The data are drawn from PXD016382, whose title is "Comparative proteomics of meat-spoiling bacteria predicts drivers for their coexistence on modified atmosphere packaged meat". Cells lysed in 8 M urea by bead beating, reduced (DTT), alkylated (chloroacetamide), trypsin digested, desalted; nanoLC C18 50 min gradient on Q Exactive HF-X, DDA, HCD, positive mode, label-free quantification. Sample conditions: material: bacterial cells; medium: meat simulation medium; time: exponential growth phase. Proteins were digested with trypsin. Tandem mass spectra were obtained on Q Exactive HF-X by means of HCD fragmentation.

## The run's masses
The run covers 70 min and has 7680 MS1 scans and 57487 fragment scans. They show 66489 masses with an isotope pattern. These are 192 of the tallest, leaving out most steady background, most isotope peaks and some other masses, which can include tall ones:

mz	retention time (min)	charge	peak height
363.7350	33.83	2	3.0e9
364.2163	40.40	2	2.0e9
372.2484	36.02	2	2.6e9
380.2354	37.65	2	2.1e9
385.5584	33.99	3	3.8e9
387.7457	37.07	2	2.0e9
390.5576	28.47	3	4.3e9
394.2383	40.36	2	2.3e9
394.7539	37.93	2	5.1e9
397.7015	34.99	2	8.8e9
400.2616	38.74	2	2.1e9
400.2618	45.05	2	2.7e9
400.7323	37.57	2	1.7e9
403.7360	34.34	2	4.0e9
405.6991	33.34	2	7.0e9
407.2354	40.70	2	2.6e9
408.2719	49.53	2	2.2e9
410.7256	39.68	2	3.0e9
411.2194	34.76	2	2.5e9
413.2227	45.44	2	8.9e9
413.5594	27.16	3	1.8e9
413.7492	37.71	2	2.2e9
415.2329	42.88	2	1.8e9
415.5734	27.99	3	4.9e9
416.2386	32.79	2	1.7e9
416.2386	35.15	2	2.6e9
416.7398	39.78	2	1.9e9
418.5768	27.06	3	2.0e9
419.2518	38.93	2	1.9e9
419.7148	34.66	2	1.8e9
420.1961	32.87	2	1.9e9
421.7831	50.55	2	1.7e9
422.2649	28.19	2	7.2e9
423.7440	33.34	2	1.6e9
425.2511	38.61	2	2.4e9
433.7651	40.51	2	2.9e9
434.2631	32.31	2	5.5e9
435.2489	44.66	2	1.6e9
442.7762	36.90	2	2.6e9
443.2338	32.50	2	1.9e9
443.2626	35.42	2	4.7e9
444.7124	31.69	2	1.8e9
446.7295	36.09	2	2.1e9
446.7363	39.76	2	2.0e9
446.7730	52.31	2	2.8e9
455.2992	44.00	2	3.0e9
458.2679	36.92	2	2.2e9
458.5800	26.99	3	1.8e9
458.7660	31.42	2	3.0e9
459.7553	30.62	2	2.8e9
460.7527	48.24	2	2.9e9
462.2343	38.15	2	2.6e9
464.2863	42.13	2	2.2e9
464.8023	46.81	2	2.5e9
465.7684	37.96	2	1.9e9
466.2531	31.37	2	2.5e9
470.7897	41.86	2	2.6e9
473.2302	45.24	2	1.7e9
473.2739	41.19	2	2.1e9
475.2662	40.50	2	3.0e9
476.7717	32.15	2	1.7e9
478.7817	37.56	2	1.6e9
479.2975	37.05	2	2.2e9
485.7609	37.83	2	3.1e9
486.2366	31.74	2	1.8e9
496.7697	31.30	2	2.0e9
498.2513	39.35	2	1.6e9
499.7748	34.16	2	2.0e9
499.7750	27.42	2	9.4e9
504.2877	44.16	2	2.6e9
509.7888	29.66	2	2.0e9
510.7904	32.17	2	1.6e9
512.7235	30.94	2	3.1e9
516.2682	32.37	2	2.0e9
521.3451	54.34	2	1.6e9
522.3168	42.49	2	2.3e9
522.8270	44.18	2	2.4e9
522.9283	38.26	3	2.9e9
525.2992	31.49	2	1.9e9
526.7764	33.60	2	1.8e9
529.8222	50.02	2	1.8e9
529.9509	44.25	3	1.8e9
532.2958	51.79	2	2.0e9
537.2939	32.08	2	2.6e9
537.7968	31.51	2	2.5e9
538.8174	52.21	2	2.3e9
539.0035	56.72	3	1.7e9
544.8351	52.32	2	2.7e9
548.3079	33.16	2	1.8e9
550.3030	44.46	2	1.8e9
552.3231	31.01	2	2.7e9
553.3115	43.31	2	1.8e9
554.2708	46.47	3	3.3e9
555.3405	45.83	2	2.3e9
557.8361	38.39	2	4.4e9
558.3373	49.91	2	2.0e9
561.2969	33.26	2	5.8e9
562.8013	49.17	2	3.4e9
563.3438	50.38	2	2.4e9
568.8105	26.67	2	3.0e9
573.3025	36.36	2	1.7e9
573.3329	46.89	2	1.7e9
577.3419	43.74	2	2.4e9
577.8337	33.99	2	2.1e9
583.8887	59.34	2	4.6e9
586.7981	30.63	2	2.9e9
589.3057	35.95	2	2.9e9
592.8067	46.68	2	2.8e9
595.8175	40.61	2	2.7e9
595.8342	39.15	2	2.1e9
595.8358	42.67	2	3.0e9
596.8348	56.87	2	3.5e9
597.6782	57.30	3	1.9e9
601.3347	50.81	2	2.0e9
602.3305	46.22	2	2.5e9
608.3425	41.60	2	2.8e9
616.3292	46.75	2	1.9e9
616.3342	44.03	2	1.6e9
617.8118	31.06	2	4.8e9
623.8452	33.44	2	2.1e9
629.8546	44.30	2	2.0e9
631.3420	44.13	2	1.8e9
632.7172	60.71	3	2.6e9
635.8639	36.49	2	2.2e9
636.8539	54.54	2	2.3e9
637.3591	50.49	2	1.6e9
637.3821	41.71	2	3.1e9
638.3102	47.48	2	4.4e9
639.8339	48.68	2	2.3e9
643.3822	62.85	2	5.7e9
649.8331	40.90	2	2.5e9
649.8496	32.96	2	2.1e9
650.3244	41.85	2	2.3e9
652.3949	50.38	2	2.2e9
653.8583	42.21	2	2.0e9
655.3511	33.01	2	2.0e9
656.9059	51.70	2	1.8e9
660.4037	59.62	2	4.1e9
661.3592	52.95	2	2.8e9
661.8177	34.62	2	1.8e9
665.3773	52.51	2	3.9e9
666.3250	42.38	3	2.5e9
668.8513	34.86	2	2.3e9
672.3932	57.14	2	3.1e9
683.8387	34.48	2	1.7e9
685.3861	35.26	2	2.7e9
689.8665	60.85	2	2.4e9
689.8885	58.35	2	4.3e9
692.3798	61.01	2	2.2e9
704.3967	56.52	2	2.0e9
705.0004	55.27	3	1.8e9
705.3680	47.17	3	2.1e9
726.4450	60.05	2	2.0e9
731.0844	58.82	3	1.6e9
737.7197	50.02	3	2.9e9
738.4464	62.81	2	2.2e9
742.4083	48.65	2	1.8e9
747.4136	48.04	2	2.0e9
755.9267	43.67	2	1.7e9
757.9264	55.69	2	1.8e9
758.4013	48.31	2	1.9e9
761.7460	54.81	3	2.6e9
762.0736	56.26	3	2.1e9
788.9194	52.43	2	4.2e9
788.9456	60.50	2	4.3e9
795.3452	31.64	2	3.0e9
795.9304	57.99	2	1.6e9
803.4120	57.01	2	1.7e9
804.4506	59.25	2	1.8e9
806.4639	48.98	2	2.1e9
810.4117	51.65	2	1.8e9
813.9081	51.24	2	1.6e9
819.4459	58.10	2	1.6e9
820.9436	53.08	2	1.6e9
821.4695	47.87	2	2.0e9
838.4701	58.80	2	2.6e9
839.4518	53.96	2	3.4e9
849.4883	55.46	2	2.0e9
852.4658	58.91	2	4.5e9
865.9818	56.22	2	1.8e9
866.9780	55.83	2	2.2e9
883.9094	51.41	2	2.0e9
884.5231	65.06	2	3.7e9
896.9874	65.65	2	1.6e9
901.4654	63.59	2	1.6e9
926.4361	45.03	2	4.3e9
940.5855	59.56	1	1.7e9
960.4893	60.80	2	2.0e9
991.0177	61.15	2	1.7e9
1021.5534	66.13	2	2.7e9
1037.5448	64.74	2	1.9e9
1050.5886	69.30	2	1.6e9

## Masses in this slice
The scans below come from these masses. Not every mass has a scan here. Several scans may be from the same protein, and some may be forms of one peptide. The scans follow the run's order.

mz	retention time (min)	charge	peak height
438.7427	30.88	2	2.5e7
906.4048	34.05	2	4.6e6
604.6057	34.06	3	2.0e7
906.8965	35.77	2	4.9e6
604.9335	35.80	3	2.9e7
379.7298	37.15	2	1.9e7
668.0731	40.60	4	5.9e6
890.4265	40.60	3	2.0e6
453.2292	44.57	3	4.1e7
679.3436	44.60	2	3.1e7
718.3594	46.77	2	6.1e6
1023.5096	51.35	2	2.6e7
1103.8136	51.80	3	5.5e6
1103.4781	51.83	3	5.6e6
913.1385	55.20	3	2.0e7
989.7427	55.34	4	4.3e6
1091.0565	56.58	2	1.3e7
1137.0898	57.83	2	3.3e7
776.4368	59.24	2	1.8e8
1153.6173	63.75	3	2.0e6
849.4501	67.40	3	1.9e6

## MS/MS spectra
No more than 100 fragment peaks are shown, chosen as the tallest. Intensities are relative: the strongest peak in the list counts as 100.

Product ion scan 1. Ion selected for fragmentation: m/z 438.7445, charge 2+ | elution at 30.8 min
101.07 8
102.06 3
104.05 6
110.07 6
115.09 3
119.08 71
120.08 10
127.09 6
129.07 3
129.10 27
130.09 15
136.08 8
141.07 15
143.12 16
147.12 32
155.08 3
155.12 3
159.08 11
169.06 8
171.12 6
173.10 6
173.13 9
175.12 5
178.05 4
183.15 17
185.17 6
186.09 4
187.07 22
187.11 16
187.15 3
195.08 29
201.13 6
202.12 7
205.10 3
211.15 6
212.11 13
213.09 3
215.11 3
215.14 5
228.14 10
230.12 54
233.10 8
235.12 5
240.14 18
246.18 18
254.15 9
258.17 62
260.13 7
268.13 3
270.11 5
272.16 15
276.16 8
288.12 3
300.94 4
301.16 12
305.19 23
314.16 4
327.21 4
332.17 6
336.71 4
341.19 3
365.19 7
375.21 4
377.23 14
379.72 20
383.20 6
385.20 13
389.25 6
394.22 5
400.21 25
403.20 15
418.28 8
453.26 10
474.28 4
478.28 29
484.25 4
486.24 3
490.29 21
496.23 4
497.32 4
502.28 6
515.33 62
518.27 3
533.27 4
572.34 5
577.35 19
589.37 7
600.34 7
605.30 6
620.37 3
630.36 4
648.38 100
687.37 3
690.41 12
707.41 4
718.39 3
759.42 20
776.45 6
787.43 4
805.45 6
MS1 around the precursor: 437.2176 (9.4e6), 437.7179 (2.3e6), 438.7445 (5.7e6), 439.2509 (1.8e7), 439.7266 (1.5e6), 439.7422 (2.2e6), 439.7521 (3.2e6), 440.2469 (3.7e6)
Candidates:
- ADTVTLEK | 99%
Protein: Carbamoyl phosphate synthase large chain (carB, A0A1D2LXX8)
Labelled peaks:
  102.06 imm. E
  129.10 y1-H2O
  130.09 y1-NH3
  147.12 y1
  159.08 a2
  169.06 b2-H2O
  187.07 b2
  260.13 a3
  270.11 b3-H2O
  276.16 y2
  288.12 b3
  336.71 y6-H2O++
  389.25 y3
  394.22 y7-H2O++
  490.29 y4
  572.34 y5-NH3
  589.37 y5
  690.41 y6
  787.43 y7-H2O
  805.45 y7

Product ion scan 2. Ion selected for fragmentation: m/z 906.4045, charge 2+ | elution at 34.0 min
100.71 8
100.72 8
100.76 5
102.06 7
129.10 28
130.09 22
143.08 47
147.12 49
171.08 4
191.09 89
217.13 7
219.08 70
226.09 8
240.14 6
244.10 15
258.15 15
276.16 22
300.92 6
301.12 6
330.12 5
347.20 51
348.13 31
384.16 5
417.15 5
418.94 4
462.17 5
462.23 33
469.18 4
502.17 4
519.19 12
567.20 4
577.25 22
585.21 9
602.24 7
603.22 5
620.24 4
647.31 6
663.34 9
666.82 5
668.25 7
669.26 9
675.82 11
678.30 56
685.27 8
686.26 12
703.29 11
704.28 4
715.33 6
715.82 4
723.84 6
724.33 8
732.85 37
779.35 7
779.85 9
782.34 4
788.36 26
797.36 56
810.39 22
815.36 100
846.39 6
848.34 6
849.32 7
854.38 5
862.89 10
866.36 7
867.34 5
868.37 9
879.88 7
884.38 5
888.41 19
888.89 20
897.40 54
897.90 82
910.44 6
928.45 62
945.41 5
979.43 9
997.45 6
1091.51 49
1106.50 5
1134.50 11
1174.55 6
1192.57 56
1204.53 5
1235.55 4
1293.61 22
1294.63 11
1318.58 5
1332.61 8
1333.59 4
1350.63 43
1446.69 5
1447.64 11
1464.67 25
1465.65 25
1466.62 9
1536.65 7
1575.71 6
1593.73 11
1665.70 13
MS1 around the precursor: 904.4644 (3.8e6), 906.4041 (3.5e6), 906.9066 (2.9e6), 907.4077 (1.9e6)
Candidates:
- SMENGTTYLHTDDAEK | 99%
Protein: Carbamoyl phosphate synthase large chain (carB, A0A1D2LXX8)
Labelled peaks:
  102.06 imm. E
  129.10 y1-H2O
  130.09 y1-NH3
  147.12 y1
  191.09 a2
  219.08 b2
  226.09 internal EN-H2O
  244.10 internal EN
  258.15 y2-H2O
  276.16 y2
  301.12 internal ENG
  330.12 b3-H2O
  347.20 y3
  348.13 b3
  462.17 b4
  462.23 y4
  469.18 internal HTDD
  502.17 b5-NH3
  519.19 b5
  577.25 y5
  602.24 b6-H2O
  603.22 b6-NH3
  620.24 b6
  647.31 y11++
  666.82 y12-H2O++
  675.82 y12++
  678.30 y6
  703.29 b7-H2O
  723.84 y13-H2O++
  724.33 y13-NH3++
  732.85 y13++
  788.36 y14-H2O++
  797.36 y14++
  815.36 y7
  854.38 y15-NH3++
  862.89 y15++
  866.36 b8-H2O
  867.34 b8-NH3
  897.40 precursor-H2O++
  897.90 precursor-NH3++
  910.44 y8-H2O
  928.45 y8
  979.43 b9-H2O
  997.45 b9
  1091.51 y9
  1134.50 b10
  1174.55 y10-H2O
  1192.57 y10
  1235.55 b11
  1293.61 y11
  1332.61 y12-H2O
  1350.63 y12
  1446.69 y13-H2O
  1447.64 y13-NH3
  1464.67 y13
  1536.65 b14
  1575.71 y14-H2O
  1593.73 y14
  1665.70 b15

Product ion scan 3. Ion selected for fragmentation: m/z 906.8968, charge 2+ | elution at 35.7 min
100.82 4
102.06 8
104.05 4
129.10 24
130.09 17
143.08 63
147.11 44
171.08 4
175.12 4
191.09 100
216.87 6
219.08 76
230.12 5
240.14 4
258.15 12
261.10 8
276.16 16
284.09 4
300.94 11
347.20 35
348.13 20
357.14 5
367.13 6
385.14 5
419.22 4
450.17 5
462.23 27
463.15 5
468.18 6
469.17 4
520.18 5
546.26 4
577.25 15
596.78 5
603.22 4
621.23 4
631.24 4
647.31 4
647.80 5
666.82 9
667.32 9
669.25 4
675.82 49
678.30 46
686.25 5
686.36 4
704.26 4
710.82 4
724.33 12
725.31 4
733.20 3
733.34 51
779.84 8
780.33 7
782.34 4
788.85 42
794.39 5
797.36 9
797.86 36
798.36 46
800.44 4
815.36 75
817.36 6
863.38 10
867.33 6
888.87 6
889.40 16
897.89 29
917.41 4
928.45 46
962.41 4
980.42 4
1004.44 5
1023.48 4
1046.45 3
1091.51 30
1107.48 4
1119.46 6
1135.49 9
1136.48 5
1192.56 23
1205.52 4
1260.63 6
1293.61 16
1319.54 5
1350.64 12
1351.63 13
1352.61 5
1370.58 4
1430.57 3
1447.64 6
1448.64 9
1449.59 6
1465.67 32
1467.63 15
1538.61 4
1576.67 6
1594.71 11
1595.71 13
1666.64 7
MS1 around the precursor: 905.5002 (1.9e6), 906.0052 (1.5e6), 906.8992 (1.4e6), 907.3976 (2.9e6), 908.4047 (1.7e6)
Against scan 2, this peptide measures about 0.98 Da heavier. The peaks in common include scan 2's y7, y8, y9, y10, y11, y11++, y12 and y12++. Shifted by that mass, divided by the ion's charge: that scan's b4 to 463.15, b6 to 621.23, b10 to 1135.49, y13 to 1465.67, y13++ to 733.34.
Candidates:
- SMEN[+0.9840]GTTYLHTDDAEK | 99%
Protein: Carbamoyl phosphate synthase large chain (carB, A0A1D2LXX8)
Labelled peaks:
  102.06 imm. E
  104.05 imm. M
  129.10 y1-H2O
  130.09 y1-NH3
  147.11 y1
  191.09 a2
  219.08 b2
  258.15 y2-H2O
  261.10 internal ME
  276.16 y2
  347.20 y3
  348.13 b3
  462.23 y4
  463.15 b4
  469.17 internal HTDD
  546.26 y9++
  577.25 y5
  596.78 y10++
  603.22 b6-H2O
  621.23 b6
  647.31 y11++
  666.82 y12-H2O++
  667.32 y12-NH3++
  675.82 y12++
  678.30 y6
  704.26 b7-H2O
  724.33 y13-H2O++
  733.34 y13++
  788.85 y14-H2O++
  797.86 y14++
  798.36 y14++ isotope
  815.36 y7
  863.38 y15++
  867.33 b8-H2O
  897.89 precursor-H2O++
  928.45 y8
  980.42 b9-H2O
  1091.51 y9
  1135.49 b10
  1192.56 y10
  1293.61 y11
  1350.64 y12
  1448.64 y13-NH3
  1465.67 y13
  1594.71 y14
  1595.71 y14 isotope

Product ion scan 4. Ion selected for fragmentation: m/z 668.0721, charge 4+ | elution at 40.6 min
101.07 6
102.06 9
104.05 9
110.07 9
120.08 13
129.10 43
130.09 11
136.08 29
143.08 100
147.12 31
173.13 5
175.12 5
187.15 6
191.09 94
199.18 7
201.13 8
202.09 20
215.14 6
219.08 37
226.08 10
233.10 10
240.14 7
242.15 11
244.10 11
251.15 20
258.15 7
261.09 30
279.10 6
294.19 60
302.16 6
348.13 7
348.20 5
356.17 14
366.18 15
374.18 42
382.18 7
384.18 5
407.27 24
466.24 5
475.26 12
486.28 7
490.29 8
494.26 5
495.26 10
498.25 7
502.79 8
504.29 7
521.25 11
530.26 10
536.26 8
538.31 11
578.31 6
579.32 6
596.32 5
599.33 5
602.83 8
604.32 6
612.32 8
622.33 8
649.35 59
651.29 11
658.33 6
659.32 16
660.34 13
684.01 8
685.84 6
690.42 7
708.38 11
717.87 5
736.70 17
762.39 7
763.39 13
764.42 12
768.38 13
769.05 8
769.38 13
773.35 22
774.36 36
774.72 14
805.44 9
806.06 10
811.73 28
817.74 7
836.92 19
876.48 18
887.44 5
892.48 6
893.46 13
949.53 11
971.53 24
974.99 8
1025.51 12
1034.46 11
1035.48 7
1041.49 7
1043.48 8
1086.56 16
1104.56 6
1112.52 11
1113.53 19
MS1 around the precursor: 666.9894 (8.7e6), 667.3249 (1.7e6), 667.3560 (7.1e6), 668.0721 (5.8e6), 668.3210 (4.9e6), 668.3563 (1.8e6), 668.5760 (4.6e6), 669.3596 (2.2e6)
Against scan 2, the neutral mass is about 857.46 Da heavier. The peaks in common include that scan's b2, b3 and y1. Moved by the same mass, divided by the ion's charge: scan 2's y12++ to 1104.56 (y20++ here).
Candidates:
- SMENGTTYLHTDDAEKADTVTLEK | 99%
Protein: Carbamoyl phosphate synthase large chain (carB, A0A1D2LXX8)
Labelled peaks:
  102.06 imm. E
  104.05 imm. M
  110.07 imm. H
  129.10 y1-H2O
  130.09 y1-NH3
  136.08 imm. Y
  147.12 y1
  191.09 a2
  219.08 b2
  258.15 y2-H2O
  348.13 b3
  490.29 y4
  502.79 y9++
  602.83 y11++
  660.34 y12++
  684.01 y18+++
  690.42 y6
  717.87 y13++
  736.70 y20+++
  768.38 y14++
  774.72 y21+++
  805.44 y7
  817.74 y22+++
  836.92 y15++
  876.48 y8
  893.46 y16++
  974.99 y17++
  1025.51 y18++
  1104.56 y20++

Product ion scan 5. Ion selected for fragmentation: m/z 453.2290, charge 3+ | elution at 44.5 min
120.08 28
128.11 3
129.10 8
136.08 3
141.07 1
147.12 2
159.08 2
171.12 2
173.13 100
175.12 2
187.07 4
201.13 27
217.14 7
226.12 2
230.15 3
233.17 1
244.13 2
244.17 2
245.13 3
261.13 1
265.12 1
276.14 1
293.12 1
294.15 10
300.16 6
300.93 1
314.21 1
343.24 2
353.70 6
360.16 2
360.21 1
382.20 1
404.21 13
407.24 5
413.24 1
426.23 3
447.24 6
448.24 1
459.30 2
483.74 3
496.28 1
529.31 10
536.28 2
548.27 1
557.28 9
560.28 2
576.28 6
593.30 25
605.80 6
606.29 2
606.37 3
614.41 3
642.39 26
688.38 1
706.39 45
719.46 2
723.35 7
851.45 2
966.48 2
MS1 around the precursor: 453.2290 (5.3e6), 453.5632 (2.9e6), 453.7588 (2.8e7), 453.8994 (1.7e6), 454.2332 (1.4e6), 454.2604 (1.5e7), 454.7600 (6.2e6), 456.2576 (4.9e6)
Candidates:
- FPFDKFESANR | 99%
Protein: Carbamoyl phosphate synthase large chain (carB, A0A1D2LXX8)
Labelled peaks:
  120.08 imm. F
  175.12 y1
  217.14 a2
  245.13 b2
  360.21 y3
  404.21 y10+++
  426.23 y7++
  483.74 y8++
  548.27 y9-H2O++
  557.28 y9++
  576.28 y5
  605.80 y10++
  723.35 y6
  851.45 y7
  966.48 y8

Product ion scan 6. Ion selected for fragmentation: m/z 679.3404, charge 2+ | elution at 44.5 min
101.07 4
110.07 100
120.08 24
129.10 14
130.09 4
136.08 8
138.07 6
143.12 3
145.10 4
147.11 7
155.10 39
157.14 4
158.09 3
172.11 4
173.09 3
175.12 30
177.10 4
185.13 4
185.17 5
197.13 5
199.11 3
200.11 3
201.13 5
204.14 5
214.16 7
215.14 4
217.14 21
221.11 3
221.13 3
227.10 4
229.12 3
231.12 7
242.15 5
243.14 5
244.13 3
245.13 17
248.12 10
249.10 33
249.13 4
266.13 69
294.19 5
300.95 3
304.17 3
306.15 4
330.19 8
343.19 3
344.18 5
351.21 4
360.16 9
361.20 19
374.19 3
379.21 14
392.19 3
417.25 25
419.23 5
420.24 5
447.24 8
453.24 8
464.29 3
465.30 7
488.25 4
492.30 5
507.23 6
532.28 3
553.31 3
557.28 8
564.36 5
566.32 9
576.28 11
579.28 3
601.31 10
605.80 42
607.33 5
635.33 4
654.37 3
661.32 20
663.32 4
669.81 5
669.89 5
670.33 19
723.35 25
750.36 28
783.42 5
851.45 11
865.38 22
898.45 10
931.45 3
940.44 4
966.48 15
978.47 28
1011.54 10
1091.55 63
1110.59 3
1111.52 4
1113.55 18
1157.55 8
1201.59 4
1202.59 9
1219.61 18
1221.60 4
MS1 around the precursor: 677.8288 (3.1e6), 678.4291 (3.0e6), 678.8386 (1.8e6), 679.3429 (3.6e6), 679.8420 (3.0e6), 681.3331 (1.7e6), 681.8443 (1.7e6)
The same neutral mass as scan 5, in a different charge state and at about the same time. Shared peaks include scan 5's b2, y1, y5, y6, y7, y8, y9++ and y10++.
Candidates:
- FPFDKFESANR | 99%
Protein: Carbamoyl phosphate synthase large chain (carB, A0A1D2LXX8)
Labelled peaks:
  120.08 imm. F
  158.09 y1-NH3
  175.12 y1
  217.14 a2
  245.13 b2
  360.16 internal PFD
  447.24 y4
  507.23 b4
  557.28 y9++
  576.28 y5
  605.80 y10++
  635.33 b5
  670.33 precursor-H2O++
  723.35 y6
  851.45 y7
  966.48 y8
  1113.55 y9
Likely co-fragmented peptide: HQLLDSMDLER/2 at m/z 678.84, with b2 266.13, y2 304.17, b3 379.21, y3 417.25, b4 492.30, y4 532.28, b5 607.33, y5 663.32, y6 750.36, y7 865.38, b8 940.44, y8 978.47, y9 1091.55, y10 1219.61

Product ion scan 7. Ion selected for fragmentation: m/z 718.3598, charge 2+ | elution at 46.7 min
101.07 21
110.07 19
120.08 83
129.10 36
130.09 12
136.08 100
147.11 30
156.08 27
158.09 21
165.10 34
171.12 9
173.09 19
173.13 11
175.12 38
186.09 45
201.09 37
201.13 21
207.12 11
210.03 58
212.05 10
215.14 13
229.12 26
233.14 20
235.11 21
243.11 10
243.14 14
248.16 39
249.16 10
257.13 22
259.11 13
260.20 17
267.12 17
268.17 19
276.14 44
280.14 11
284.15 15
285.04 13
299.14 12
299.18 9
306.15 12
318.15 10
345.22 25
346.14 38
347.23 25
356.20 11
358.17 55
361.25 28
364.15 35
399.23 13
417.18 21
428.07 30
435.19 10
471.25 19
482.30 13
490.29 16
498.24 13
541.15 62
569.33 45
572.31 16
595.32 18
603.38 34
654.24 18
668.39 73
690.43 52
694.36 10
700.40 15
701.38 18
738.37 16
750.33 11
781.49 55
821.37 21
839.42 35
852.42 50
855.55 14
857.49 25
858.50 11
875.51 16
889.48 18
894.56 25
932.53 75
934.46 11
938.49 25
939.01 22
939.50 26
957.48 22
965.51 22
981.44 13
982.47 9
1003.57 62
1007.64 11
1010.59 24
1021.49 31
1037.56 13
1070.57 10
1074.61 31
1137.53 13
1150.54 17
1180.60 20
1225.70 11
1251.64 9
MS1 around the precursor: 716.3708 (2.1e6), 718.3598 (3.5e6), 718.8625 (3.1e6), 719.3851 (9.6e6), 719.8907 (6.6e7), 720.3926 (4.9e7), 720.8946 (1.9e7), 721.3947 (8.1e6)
Candidates: no confident match

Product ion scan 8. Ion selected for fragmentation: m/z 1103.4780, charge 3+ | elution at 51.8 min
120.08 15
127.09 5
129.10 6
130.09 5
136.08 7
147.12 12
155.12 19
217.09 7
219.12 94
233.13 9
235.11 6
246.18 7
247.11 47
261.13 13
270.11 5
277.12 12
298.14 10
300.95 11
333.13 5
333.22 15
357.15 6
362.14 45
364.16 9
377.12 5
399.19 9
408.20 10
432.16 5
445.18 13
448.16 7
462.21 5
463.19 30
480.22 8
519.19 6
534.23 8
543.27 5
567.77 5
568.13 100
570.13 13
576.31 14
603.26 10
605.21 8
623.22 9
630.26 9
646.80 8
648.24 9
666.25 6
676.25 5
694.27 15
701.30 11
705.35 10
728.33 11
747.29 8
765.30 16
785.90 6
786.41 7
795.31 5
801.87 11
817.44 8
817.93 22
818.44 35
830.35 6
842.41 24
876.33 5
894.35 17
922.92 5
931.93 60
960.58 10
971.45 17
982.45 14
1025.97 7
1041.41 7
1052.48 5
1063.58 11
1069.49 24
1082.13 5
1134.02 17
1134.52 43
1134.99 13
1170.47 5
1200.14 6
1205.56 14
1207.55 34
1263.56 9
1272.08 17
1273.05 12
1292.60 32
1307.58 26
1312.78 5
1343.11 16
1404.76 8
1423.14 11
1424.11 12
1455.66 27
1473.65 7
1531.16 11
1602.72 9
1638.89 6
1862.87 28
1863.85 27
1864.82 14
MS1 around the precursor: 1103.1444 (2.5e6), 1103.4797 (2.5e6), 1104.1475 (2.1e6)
Candidates:
- M[+15.9949]VDTC[+57.0215]AAEFESSTPYFYSAYEHENESVK with an M+1 precursor | 99%
Protein: Carbamoyl phosphate synthase large chain (carB, A0A1D2LXX8)
Labelled peaks:
  120.08 imm. F
  129.10 y1-H2O
  130.09 y1-NH3
  136.08 imm. Y
  147.12 y1
  217.09 internal DT
  219.12 a2
  233.13 internal PY-CO
  235.11 internal AY
  246.18 y2
  247.11 b2
  261.13 internal PY
  277.12 internal EF
  298.14 b3-CH4SO
  333.13 internal TC[+57.0215]A
  333.22 y3
  362.14 b3
  364.16 internal FES
  377.12 internal DTC[+57.0215]
  399.19 b4-CH4SO
  408.20 internal PYF
  432.16 internal C[+57.0215]AAE
  445.18 b4-H2O
  448.16 internal DTC[+57.0215]A
  463.19 b4
  567.77 y9++
  576.31 y5
  605.21 b5-H2O
  623.22 b5
  646.80 y11++
  676.25 b6-H2O
  694.27 b6
  705.35 y6
  728.33 y12++
  747.29 b7-H2O
  765.30 b7
  801.87 y13++
  830.35 b8-CH4SO
  842.41 y7
  876.33 b8-H2O
  894.35 b8
  922.92 y15-H2O++
  931.93 y15++
  971.45 y8
  982.45 y16++
  1025.97 y17++
  1041.41 b9
  1069.49 y18++
  1134.52 y9
  1170.47 b10
  1205.56 y10
  1207.55 y20++
  1263.56 y21-NH3++
  1272.08 y21++
  1292.60 y11
  1307.58 y22++
  1343.11 y23++
  1455.66 y12
  1473.65 y25++
  1531.16 y26++
  1602.72 y13
  1862.87 y15

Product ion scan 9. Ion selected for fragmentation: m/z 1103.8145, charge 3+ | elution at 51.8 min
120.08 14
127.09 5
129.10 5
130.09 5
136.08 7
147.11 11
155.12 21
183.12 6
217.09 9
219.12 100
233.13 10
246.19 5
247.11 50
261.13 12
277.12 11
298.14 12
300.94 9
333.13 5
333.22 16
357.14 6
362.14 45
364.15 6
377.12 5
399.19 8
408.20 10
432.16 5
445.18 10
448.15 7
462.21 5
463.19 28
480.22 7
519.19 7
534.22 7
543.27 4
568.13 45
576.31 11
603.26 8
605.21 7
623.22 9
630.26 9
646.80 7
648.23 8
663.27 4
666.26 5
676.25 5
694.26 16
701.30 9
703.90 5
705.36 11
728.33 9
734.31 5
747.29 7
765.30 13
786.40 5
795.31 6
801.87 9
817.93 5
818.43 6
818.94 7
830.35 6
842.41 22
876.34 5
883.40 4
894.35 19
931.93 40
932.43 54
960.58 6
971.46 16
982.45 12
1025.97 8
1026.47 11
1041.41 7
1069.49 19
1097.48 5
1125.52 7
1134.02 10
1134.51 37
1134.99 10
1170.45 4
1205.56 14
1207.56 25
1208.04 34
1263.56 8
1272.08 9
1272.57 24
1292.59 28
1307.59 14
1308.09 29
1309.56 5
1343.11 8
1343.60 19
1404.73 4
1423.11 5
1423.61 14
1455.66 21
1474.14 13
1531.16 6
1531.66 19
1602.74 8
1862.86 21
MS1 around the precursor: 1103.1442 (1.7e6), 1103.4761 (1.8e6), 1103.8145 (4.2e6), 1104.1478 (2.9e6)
Candidates:
- M[+15.9949]VDTC[+57.0215]AAEFESSTPYFYSAYEHENESVK with an M+2 precursor | 99%
Protein: Carbamoyl phosphate synthase large chain (carB, A0A1D2LXX8)
Labelled peaks:
  120.08 imm. F
  129.10 y1-H2O
  130.09 y1-NH3
  136.08 imm. Y
  147.11 y1
  183.12 b2-CH4SO
  217.09 internal DT
  219.12 a2
  233.13 internal PY-CO
  246.19 y2
  247.11 b2
  261.13 internal PY
  277.12 internal EF
  298.14 b3-CH4SO
  333.13 internal TC[+57.0215]A
  333.22 y3
  362.14 b3
  364.15 internal FES
  377.12 internal DTC[+57.0215]
  399.19 b4-CH4SO
  408.20 internal PYF
  432.16 internal C[+57.0215]AAE
  445.18 b4-H2O
  448.15 internal DTC[+57.0215]A
  463.19 b4
  576.31 y5
  605.21 b5-H2O
  623.22 b5
  646.80 y11++
  676.25 b6-H2O
  694.26 b6
  701.30 b7-CH4SO
  705.36 y6
  728.33 y12++
  747.29 b7-H2O
  765.30 b7
  801.87 y13++
  830.35 b8-CH4SO
  842.41 y7
  876.34 b8-H2O
  883.40 y14++
  894.35 b8
  931.93 y15++
  932.43 y15++ isotope
  971.46 y8
  982.45 y16++
  1025.97 y17++
  1026.47 y17++ isotope
  1041.41 b9
  1069.49 y18++
  1097.48 precursor-NH3+++
  1134.02 y19++
  1134.51 y9
  1170.45 b10
  1205.56 y10
  1207.56 y20++
  1263.56 y21-NH3++
  1272.08 y21++
  1272.57 y21++ isotope
  1292.59 y11
  1307.59 y22++
  1308.09 y22++ isotope
  1343.11 y23++
  1343.60 y23++ isotope
  1423.11 y24++
  1423.61 y24++ isotope
  1455.66 y12
  1531.16 y26++
  1531.66 y26++ isotope
  1602.74 y13
  1862.86 y15

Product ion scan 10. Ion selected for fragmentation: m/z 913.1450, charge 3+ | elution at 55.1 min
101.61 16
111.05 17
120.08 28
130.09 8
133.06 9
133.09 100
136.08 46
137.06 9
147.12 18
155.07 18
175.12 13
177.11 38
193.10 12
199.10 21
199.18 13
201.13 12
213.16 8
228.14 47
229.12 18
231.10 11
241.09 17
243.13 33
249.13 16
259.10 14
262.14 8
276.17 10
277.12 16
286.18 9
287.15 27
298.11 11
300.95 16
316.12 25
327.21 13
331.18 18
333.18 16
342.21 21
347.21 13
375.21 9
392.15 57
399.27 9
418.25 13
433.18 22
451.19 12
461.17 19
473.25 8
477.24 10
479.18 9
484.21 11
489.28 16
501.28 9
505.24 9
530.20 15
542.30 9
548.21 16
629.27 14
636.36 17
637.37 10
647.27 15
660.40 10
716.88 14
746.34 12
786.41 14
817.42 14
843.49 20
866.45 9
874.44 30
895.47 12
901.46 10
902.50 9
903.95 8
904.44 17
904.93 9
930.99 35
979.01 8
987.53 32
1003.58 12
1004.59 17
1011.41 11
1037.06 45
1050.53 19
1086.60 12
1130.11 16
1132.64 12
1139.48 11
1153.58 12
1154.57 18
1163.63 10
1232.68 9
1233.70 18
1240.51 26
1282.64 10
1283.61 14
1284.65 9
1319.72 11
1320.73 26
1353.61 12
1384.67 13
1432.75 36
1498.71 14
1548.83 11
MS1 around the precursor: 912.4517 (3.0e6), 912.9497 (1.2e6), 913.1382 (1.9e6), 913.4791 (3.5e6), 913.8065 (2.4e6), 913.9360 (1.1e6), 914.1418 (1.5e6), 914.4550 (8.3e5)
Candidates:
- EEGYSVVLINSNPATIMTDKEIADK | 90%
Protein: Carbamoyl phosphate synthase large chain (carB, A0A1D2LXX8)
Labelled peaks:
  130.09 y1-NH3
  136.08 imm. Y
  147.12 y1
  231.10 a2
  241.09 b2-H2O
  259.10 b2
  262.14 y2
  286.18 internal SVV
  298.11 b3-H2O
  316.12 b3
  333.18 y3
  399.27 internal SVVL
  451.19 a4
  461.17 b4-H2O
  479.18 b4
  548.21 b5-H2O
  647.27 b6-H2O
  716.88 y13++
  746.34 b7-H2O
  817.42 y15++
  874.44 y16++
  930.99 y17++
  979.01 y18-NH3++
  987.53 y18++
  1037.06 y19++
  1050.53 y9
  1086.60 y20++
  1130.11 y21++
  1432.75 y13
Likely co-fragmented peptide: INVNTEC[+57.0215]QEVFAAATR/2 at m/z 911.96, with y1 175.12, b2 228.14, y2 276.17, b3 327.21, y3 347.21, y4 418.25, y5 489.28, b5 542.30

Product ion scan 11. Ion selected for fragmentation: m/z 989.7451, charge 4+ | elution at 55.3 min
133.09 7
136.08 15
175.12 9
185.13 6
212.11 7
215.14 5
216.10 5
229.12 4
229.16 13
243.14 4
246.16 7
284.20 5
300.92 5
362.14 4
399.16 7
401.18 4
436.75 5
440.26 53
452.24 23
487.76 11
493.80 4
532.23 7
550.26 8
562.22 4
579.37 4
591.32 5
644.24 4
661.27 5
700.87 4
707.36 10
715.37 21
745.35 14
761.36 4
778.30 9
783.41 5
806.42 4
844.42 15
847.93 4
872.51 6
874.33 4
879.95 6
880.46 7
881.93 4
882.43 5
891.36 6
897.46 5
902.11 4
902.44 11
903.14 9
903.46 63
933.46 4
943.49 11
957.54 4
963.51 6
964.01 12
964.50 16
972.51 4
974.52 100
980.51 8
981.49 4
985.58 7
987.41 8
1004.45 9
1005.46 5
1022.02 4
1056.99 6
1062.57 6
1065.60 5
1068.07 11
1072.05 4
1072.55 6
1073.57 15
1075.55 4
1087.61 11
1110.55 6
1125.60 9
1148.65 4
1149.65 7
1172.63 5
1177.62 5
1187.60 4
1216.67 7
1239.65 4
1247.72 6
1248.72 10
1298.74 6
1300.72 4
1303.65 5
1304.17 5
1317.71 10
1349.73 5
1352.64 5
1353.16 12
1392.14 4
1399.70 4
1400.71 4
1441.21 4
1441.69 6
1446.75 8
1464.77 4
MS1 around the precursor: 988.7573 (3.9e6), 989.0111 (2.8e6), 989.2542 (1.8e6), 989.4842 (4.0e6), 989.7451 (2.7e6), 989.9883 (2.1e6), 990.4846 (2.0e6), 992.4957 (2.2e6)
Candidates:
- DSKDDAIVVC[+57.0215]NMEN[+0.9840]IDPVGVHTGDSIVVAPSQTLSDR with an M+1 precursor | 40%
- DSKDDAIVVC[+57.0215]NMENIDPVGVHTGDSIVVAPSQTLSDR with an M+2 precursor | 40%
- DSKDDAIVVC[+57.0215]N[+0.9840]MENIDPVGVHTGDSIVVAPSQTLSDR with an M+1 precursor | 10%
Deamidation and a 13C precursor both add about 1 Da.
Protein: Carbamoyl phosphate synthase large chain (carB, A0A1D2LXX8)
Labelled peaks for the leading candidate:
  175.12 y1
  284.20 internal AIV
  452.24 y8++
  487.76 y9++
  591.32 y5
  745.35 b7
  806.42 y7
  844.42 b8
  903.46 y8
  943.49 b9
  1068.07 y21++
  1073.57 y10
  1125.60 y22++
  1239.65 y24++
  1304.17 y25++
  1392.14 b26++
  1441.69 b27++

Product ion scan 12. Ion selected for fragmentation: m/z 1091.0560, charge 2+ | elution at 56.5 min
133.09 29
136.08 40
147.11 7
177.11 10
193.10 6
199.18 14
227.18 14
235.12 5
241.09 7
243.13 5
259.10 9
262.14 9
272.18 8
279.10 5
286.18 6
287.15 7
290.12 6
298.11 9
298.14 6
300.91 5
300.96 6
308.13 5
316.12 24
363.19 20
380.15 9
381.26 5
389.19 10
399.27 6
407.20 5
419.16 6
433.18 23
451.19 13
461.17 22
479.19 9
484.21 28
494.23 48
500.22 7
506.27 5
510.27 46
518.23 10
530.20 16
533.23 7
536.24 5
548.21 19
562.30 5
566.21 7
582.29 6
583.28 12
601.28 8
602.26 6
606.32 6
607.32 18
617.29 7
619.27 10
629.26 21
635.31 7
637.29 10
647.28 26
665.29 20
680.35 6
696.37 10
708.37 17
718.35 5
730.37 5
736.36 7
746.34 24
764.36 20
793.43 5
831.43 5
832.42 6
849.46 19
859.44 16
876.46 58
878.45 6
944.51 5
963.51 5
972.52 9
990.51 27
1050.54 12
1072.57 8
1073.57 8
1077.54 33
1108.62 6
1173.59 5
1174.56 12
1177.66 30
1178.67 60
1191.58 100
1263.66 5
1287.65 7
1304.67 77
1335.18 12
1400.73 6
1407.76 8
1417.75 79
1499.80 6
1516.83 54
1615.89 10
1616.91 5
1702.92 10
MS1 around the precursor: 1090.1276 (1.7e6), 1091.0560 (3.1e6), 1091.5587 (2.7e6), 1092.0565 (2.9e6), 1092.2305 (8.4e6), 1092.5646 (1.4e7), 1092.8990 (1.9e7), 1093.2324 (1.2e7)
Relative to scan 10, this peptide measures about 556.32 Da lighter. The peaks in common include scan 10's b2, b3, b4, y1 and y2.
Candidates:
- EEGYSVVLINSNPATIMTDK | 99%
Protein: Carbamoyl phosphate synthase large chain (carB, A0A1D2LXX8)
Labelled peaks:
  136.08 imm. Y
  147.11 y1
  199.18 internal LI-CO
  227.18 internal LI
  241.09 b2-H2O
  259.10 b2
  262.14 y2
  286.18 internal SVV
  290.12 internal GYS-H2O
  298.11 b3-H2O
  308.13 internal GYS
  316.12 b3
  363.19 y3
  399.27 internal SVVL
  407.20 internal GYSV
  451.19 a4
  461.17 b4-H2O
  479.19 b4
  494.23 y4
  548.21 b5-H2O
  566.21 b5
  607.32 y5
  637.29 a6
  647.28 b6-H2O
  665.29 b6
  708.37 y6
  736.36 a7
  746.34 b7-H2O
  764.36 b7
  859.44 b8-H2O
  876.46 y8
  972.52 b9-H2O
  1077.54 y10
  1173.59 b11-H2O
  1287.65 y12-NH3
  1304.67 y12
  1400.73 y13-NH3
  1417.75 y13
  1499.80 y14-NH3
  1516.83 y14
  1615.89 y15
  1702.92 y16

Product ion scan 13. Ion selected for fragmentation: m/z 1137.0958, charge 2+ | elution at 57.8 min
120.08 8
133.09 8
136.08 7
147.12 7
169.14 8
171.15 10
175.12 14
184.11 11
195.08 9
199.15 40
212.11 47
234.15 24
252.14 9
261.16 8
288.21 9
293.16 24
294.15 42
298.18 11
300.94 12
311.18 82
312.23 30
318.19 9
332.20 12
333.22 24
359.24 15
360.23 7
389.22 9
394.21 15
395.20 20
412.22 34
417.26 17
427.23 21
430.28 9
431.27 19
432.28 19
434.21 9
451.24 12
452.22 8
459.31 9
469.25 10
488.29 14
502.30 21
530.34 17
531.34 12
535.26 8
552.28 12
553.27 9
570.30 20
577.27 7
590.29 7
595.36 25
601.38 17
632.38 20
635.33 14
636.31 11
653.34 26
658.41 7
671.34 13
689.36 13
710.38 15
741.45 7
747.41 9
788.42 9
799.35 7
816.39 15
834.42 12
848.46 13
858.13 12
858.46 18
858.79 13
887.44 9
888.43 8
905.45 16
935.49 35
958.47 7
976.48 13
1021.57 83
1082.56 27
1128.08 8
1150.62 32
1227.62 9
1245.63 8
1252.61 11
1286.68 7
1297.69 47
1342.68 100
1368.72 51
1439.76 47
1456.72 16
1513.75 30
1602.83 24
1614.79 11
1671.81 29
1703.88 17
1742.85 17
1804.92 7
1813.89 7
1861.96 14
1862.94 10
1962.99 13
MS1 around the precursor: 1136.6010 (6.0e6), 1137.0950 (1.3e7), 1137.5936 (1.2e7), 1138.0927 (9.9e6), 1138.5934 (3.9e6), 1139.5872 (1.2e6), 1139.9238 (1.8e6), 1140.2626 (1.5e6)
Candidates:
- NPVTGTTYAAFEPTLDYVVSK | 90%
Protein: Carbamoyl phosphate synthase large chain (carB, A0A1D2LXX8)
Labelled peaks:
  120.08 imm. F
  136.08 imm. Y
  147.12 y1
  184.11 a2
  195.08 b2-NH3
  212.11 b2
  234.15 y2
  293.16 b3-H2O
  294.15 b3-NH3
  298.18 internal PVT
  311.18 b3
  333.22 y3
  394.21 b4-H2O
  395.20 b4-NH3
  412.22 b4
  427.23 internal PTLD
  432.28 y4
  451.24 b5-H2O
  452.22 b5-NH3
  469.25 b5
  552.28 b6-H2O
  553.27 b6-NH3
  570.30 b6
  590.29 internal PTLDY
  595.36 y5
  653.34 b7-H2O
  671.34 b7
  689.36 internal PTLDYV
  710.38 y6
  816.39 b8-H2O
  834.42 b8
  887.44 b9-H2O
  888.43 b9-NH3
  905.45 b9
  958.47 b10-H2O
  976.48 b10
  1021.57 y9
  1128.08 precursor-H2O++
  1150.62 y10
  1252.61 b12
  1297.69 y11
  1368.72 y12
  1439.76 y13
  1602.83 y14
  1703.88 y15
  1804.92 y16
  1861.96 y17
  1962.99 y18
Likely co-fragmented peptide: VVIFAAGTGNPYFSTDTTAALR/2 at m/z 1136.60, with y1 175.12, b2 199.15, y2 288.21, b3 312.23, y3 359.24, y4 430.28, b5 530.34, b6 601.38, y6 632.38, y7 747.41, y8 848.46, y9 935.49, y10 1082.56, y11 1245.63, y12 1342.68, y13 1456.72, y14 1513.75, y15 1614.79, y16 1671.81, y17 1742.85, y18 1813.89

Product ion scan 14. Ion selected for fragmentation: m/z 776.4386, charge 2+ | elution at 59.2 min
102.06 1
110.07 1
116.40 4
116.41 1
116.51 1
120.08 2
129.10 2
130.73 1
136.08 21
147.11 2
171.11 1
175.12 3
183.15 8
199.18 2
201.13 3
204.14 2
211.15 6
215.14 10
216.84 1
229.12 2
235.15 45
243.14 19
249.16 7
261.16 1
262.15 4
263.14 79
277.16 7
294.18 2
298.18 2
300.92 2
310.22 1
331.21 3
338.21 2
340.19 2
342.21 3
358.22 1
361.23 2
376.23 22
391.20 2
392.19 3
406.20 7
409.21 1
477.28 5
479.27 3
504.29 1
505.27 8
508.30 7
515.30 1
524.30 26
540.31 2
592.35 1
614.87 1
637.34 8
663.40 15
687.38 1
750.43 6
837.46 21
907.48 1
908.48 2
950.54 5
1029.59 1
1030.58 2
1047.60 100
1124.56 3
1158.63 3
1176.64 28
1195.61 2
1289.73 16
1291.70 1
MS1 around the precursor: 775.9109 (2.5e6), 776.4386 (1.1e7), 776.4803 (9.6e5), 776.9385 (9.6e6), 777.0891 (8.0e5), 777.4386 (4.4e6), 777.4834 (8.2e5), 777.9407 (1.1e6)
Candidates:
- VYIEPISLEFVSR | 99%
Protein: Carbamoyl phosphate synthase large chain (carB, A0A1D2LXX8)
Labelled peaks:
  102.06 imm. E
  120.08 imm. F
  136.08 imm. Y
  175.12 y1
  183.15 internal PI-CO
  201.13 internal IS
  211.15 internal PI
  215.14 internal IE-CO
  235.15 a2
  243.14 internal IE
  249.16 internal YI-CO
  262.15 y2
  263.14 b2
  277.16 internal YI
  298.18 internal PIS
  340.19 internal IEP
  358.22 b3-H2O
  361.23 y3
  376.23 b3
  406.20 internal YIE
  477.28 a4
  505.27 b4
  508.30 y4
  515.30 y9-H2O++
  524.30 y9++
  540.31 internal PISLE
  637.34 y5
  687.38 internal PISLEF
  750.43 y6
  837.46 y7
  950.54 y8
  1029.59 y9-H2O
  1030.58 y9-NH3
  1047.60 y9
  1158.63 y10-H2O
  1176.64 y10
  1289.73 y11

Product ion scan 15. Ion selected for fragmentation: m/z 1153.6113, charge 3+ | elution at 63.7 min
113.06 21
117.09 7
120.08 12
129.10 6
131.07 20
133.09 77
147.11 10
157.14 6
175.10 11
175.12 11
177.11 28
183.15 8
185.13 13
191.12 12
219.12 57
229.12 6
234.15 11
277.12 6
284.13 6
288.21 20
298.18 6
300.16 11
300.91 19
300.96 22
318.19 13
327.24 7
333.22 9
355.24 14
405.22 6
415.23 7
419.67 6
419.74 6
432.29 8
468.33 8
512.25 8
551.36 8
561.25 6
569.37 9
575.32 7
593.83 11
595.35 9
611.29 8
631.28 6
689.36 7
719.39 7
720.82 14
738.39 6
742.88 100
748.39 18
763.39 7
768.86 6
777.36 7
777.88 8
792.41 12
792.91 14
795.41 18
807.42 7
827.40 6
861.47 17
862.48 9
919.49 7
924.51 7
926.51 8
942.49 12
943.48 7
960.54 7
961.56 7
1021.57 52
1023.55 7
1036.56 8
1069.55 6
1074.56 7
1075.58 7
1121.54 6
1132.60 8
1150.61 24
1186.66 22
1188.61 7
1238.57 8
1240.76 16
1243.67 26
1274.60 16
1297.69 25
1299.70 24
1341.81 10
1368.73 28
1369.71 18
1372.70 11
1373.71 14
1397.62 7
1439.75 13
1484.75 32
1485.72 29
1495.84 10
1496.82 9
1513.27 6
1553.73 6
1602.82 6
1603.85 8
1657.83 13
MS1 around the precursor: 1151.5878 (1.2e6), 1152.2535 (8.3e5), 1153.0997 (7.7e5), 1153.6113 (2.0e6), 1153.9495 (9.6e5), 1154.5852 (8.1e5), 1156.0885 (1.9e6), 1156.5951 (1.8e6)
Candidates:
- IAIGLTLDEMKNPVTGTTYAAFEPTLDYVVSK with an M+1 precursor | 75%
- IAIGLTLDEMKN[+0.9840]PVTGTTYAAFEPTLDYVVSK | 20%
Deamidation and a 13C precursor both add about 1 Da.
Protein: Carbamoyl phosphate synthase large chain (carB, A0A1D2LXX8)
Labelled peaks for the leading candidate:
  120.08 imm. F
  129.10 y1-H2O
  147.11 y1
  157.14 a2
  185.13 b2
  234.15 y2
  298.18 y5++
  327.24 a4
  333.22 y3
  355.24 b4
  432.29 y4
  468.33 b5
  551.36 b6-H2O
  569.37 b6
  595.35 y5
  689.36 internal PTLDYV
  792.91 y14-H2O++
  919.49 b18-H2O++
  924.51 y8
  1021.57 y9
  1036.56 b20-H2O++
  1132.60 y10-H2O
  1150.61 y10
  1297.69 y11
  1299.70 b12
  1368.73 y12
  1439.75 y13
  1495.84 b14
  1602.82 y14
  1603.85 b30-H2O++

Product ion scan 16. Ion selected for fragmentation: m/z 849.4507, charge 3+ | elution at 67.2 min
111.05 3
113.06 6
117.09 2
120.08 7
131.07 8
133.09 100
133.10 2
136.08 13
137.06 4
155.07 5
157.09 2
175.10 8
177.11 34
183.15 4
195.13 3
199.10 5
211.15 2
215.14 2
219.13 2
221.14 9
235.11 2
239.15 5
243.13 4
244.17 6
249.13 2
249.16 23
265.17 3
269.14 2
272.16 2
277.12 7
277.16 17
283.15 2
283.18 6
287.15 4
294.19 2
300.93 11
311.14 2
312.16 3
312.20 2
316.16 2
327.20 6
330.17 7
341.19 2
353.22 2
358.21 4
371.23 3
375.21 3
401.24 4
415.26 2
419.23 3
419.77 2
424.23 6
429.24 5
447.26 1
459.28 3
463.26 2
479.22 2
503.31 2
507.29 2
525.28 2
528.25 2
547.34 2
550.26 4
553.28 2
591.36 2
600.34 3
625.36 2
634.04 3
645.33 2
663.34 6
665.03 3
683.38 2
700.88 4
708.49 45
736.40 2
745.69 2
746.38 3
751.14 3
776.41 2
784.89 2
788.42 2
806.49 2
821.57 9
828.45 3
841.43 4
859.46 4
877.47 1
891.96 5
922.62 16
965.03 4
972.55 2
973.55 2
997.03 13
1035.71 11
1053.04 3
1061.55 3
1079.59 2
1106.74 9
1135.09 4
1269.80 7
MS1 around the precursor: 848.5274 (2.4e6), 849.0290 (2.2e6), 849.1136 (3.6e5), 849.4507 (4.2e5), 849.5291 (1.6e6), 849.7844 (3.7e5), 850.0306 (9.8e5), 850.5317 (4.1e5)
Candidates:
- LYFEPLTIEDVM[+15.9949]HIIDLENPK with an M+1 precursor | 95%
Protein: Carbamoyl phosphate synthase large chain (carB, A0A1D2LXX8)
Labelled peaks:
  120.08 imm. F
  136.08 imm. Y
  244.17 y2
  249.16 a2
  277.16 b2
  294.19 internal PLT-H2O
  312.20 internal PLT
  341.19 y3-NH3
  358.21 y3
  424.23 b3
  525.28 a4
  553.28 b4
  600.34 y5
  784.89 y13++
  828.45 y7
  841.43 y14++
  891.96 y15++
  965.03 y17-CH4SO++
  997.03 y17++
  1053.04 y18-NH3++
  1061.55 y18++
  1135.09 y19++

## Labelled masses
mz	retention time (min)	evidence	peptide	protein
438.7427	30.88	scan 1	ADTVTLEK	carB
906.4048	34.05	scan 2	SMENGTTYLHTDDAEK	carB
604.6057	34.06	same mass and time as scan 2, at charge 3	SMENGTTYLHTDDAEK	carB
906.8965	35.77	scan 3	SMEN[+0.9840]GTTYLHTDDAEK	carB
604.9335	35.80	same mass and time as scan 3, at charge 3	SMEN[+0.9840]GTTYLHTDDAEK	carB
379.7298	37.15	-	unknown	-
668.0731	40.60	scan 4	SMENGTTYLHTDDAEKADTVTLEK	carB
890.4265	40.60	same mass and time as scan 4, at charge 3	SMENGTTYLHTDDAEKADTVTLEK	carB
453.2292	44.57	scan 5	FPFDKFESANR	carB
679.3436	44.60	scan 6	FPFDKFESANR	carB
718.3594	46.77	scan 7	unknown	-
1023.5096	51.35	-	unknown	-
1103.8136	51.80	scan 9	M[+15.9949]VDTC[+57.0215]AAEFESSTPYFYSAYEHENESVK with an M+2 precursor	carB
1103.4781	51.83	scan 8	M[+15.9949]VDTC[+57.0215]AAEFESSTPYFYSAYEHENESVK with an M+1 precursor	carB
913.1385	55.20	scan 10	EEGYSVVLINSNPATIMTDKEIADK	carB
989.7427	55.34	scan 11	DSKDDAIVVC[+57.0215]NMEN[+0.9840]IDPVGVHTGDSIVVAPSQTLSDR with an M+1 precursor (uncertain)	carB
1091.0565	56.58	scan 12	EEGYSVVLINSNPATIMTDK	carB
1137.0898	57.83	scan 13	NPVTGTTYAAFEPTLDYVVSK	carB
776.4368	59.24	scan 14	VYIEPISLEFVSR	carB
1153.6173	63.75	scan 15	IAIGLTLDEMKNPVTGTTYAAFEPTLDYVVSK with an M+1 precursor (uncertain)	carB
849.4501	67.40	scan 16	LYFEPLTIEDVM[+15.9949]HIIDLENPK with an M+1 precursor	carB

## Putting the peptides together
- Scans 1, 2, 3, 4, 5, 6, 8, 9, 10, 11, 12, 13, 14, 15 and 16: 12 peptides of Carbamoyl phosphate synthase large chain (carB, A0A1D2LXX8). These scans cover residues 39-76, 223-259, 325-356, 360-370, 399-422, 521-548 and 608-628 of its 1058 residues.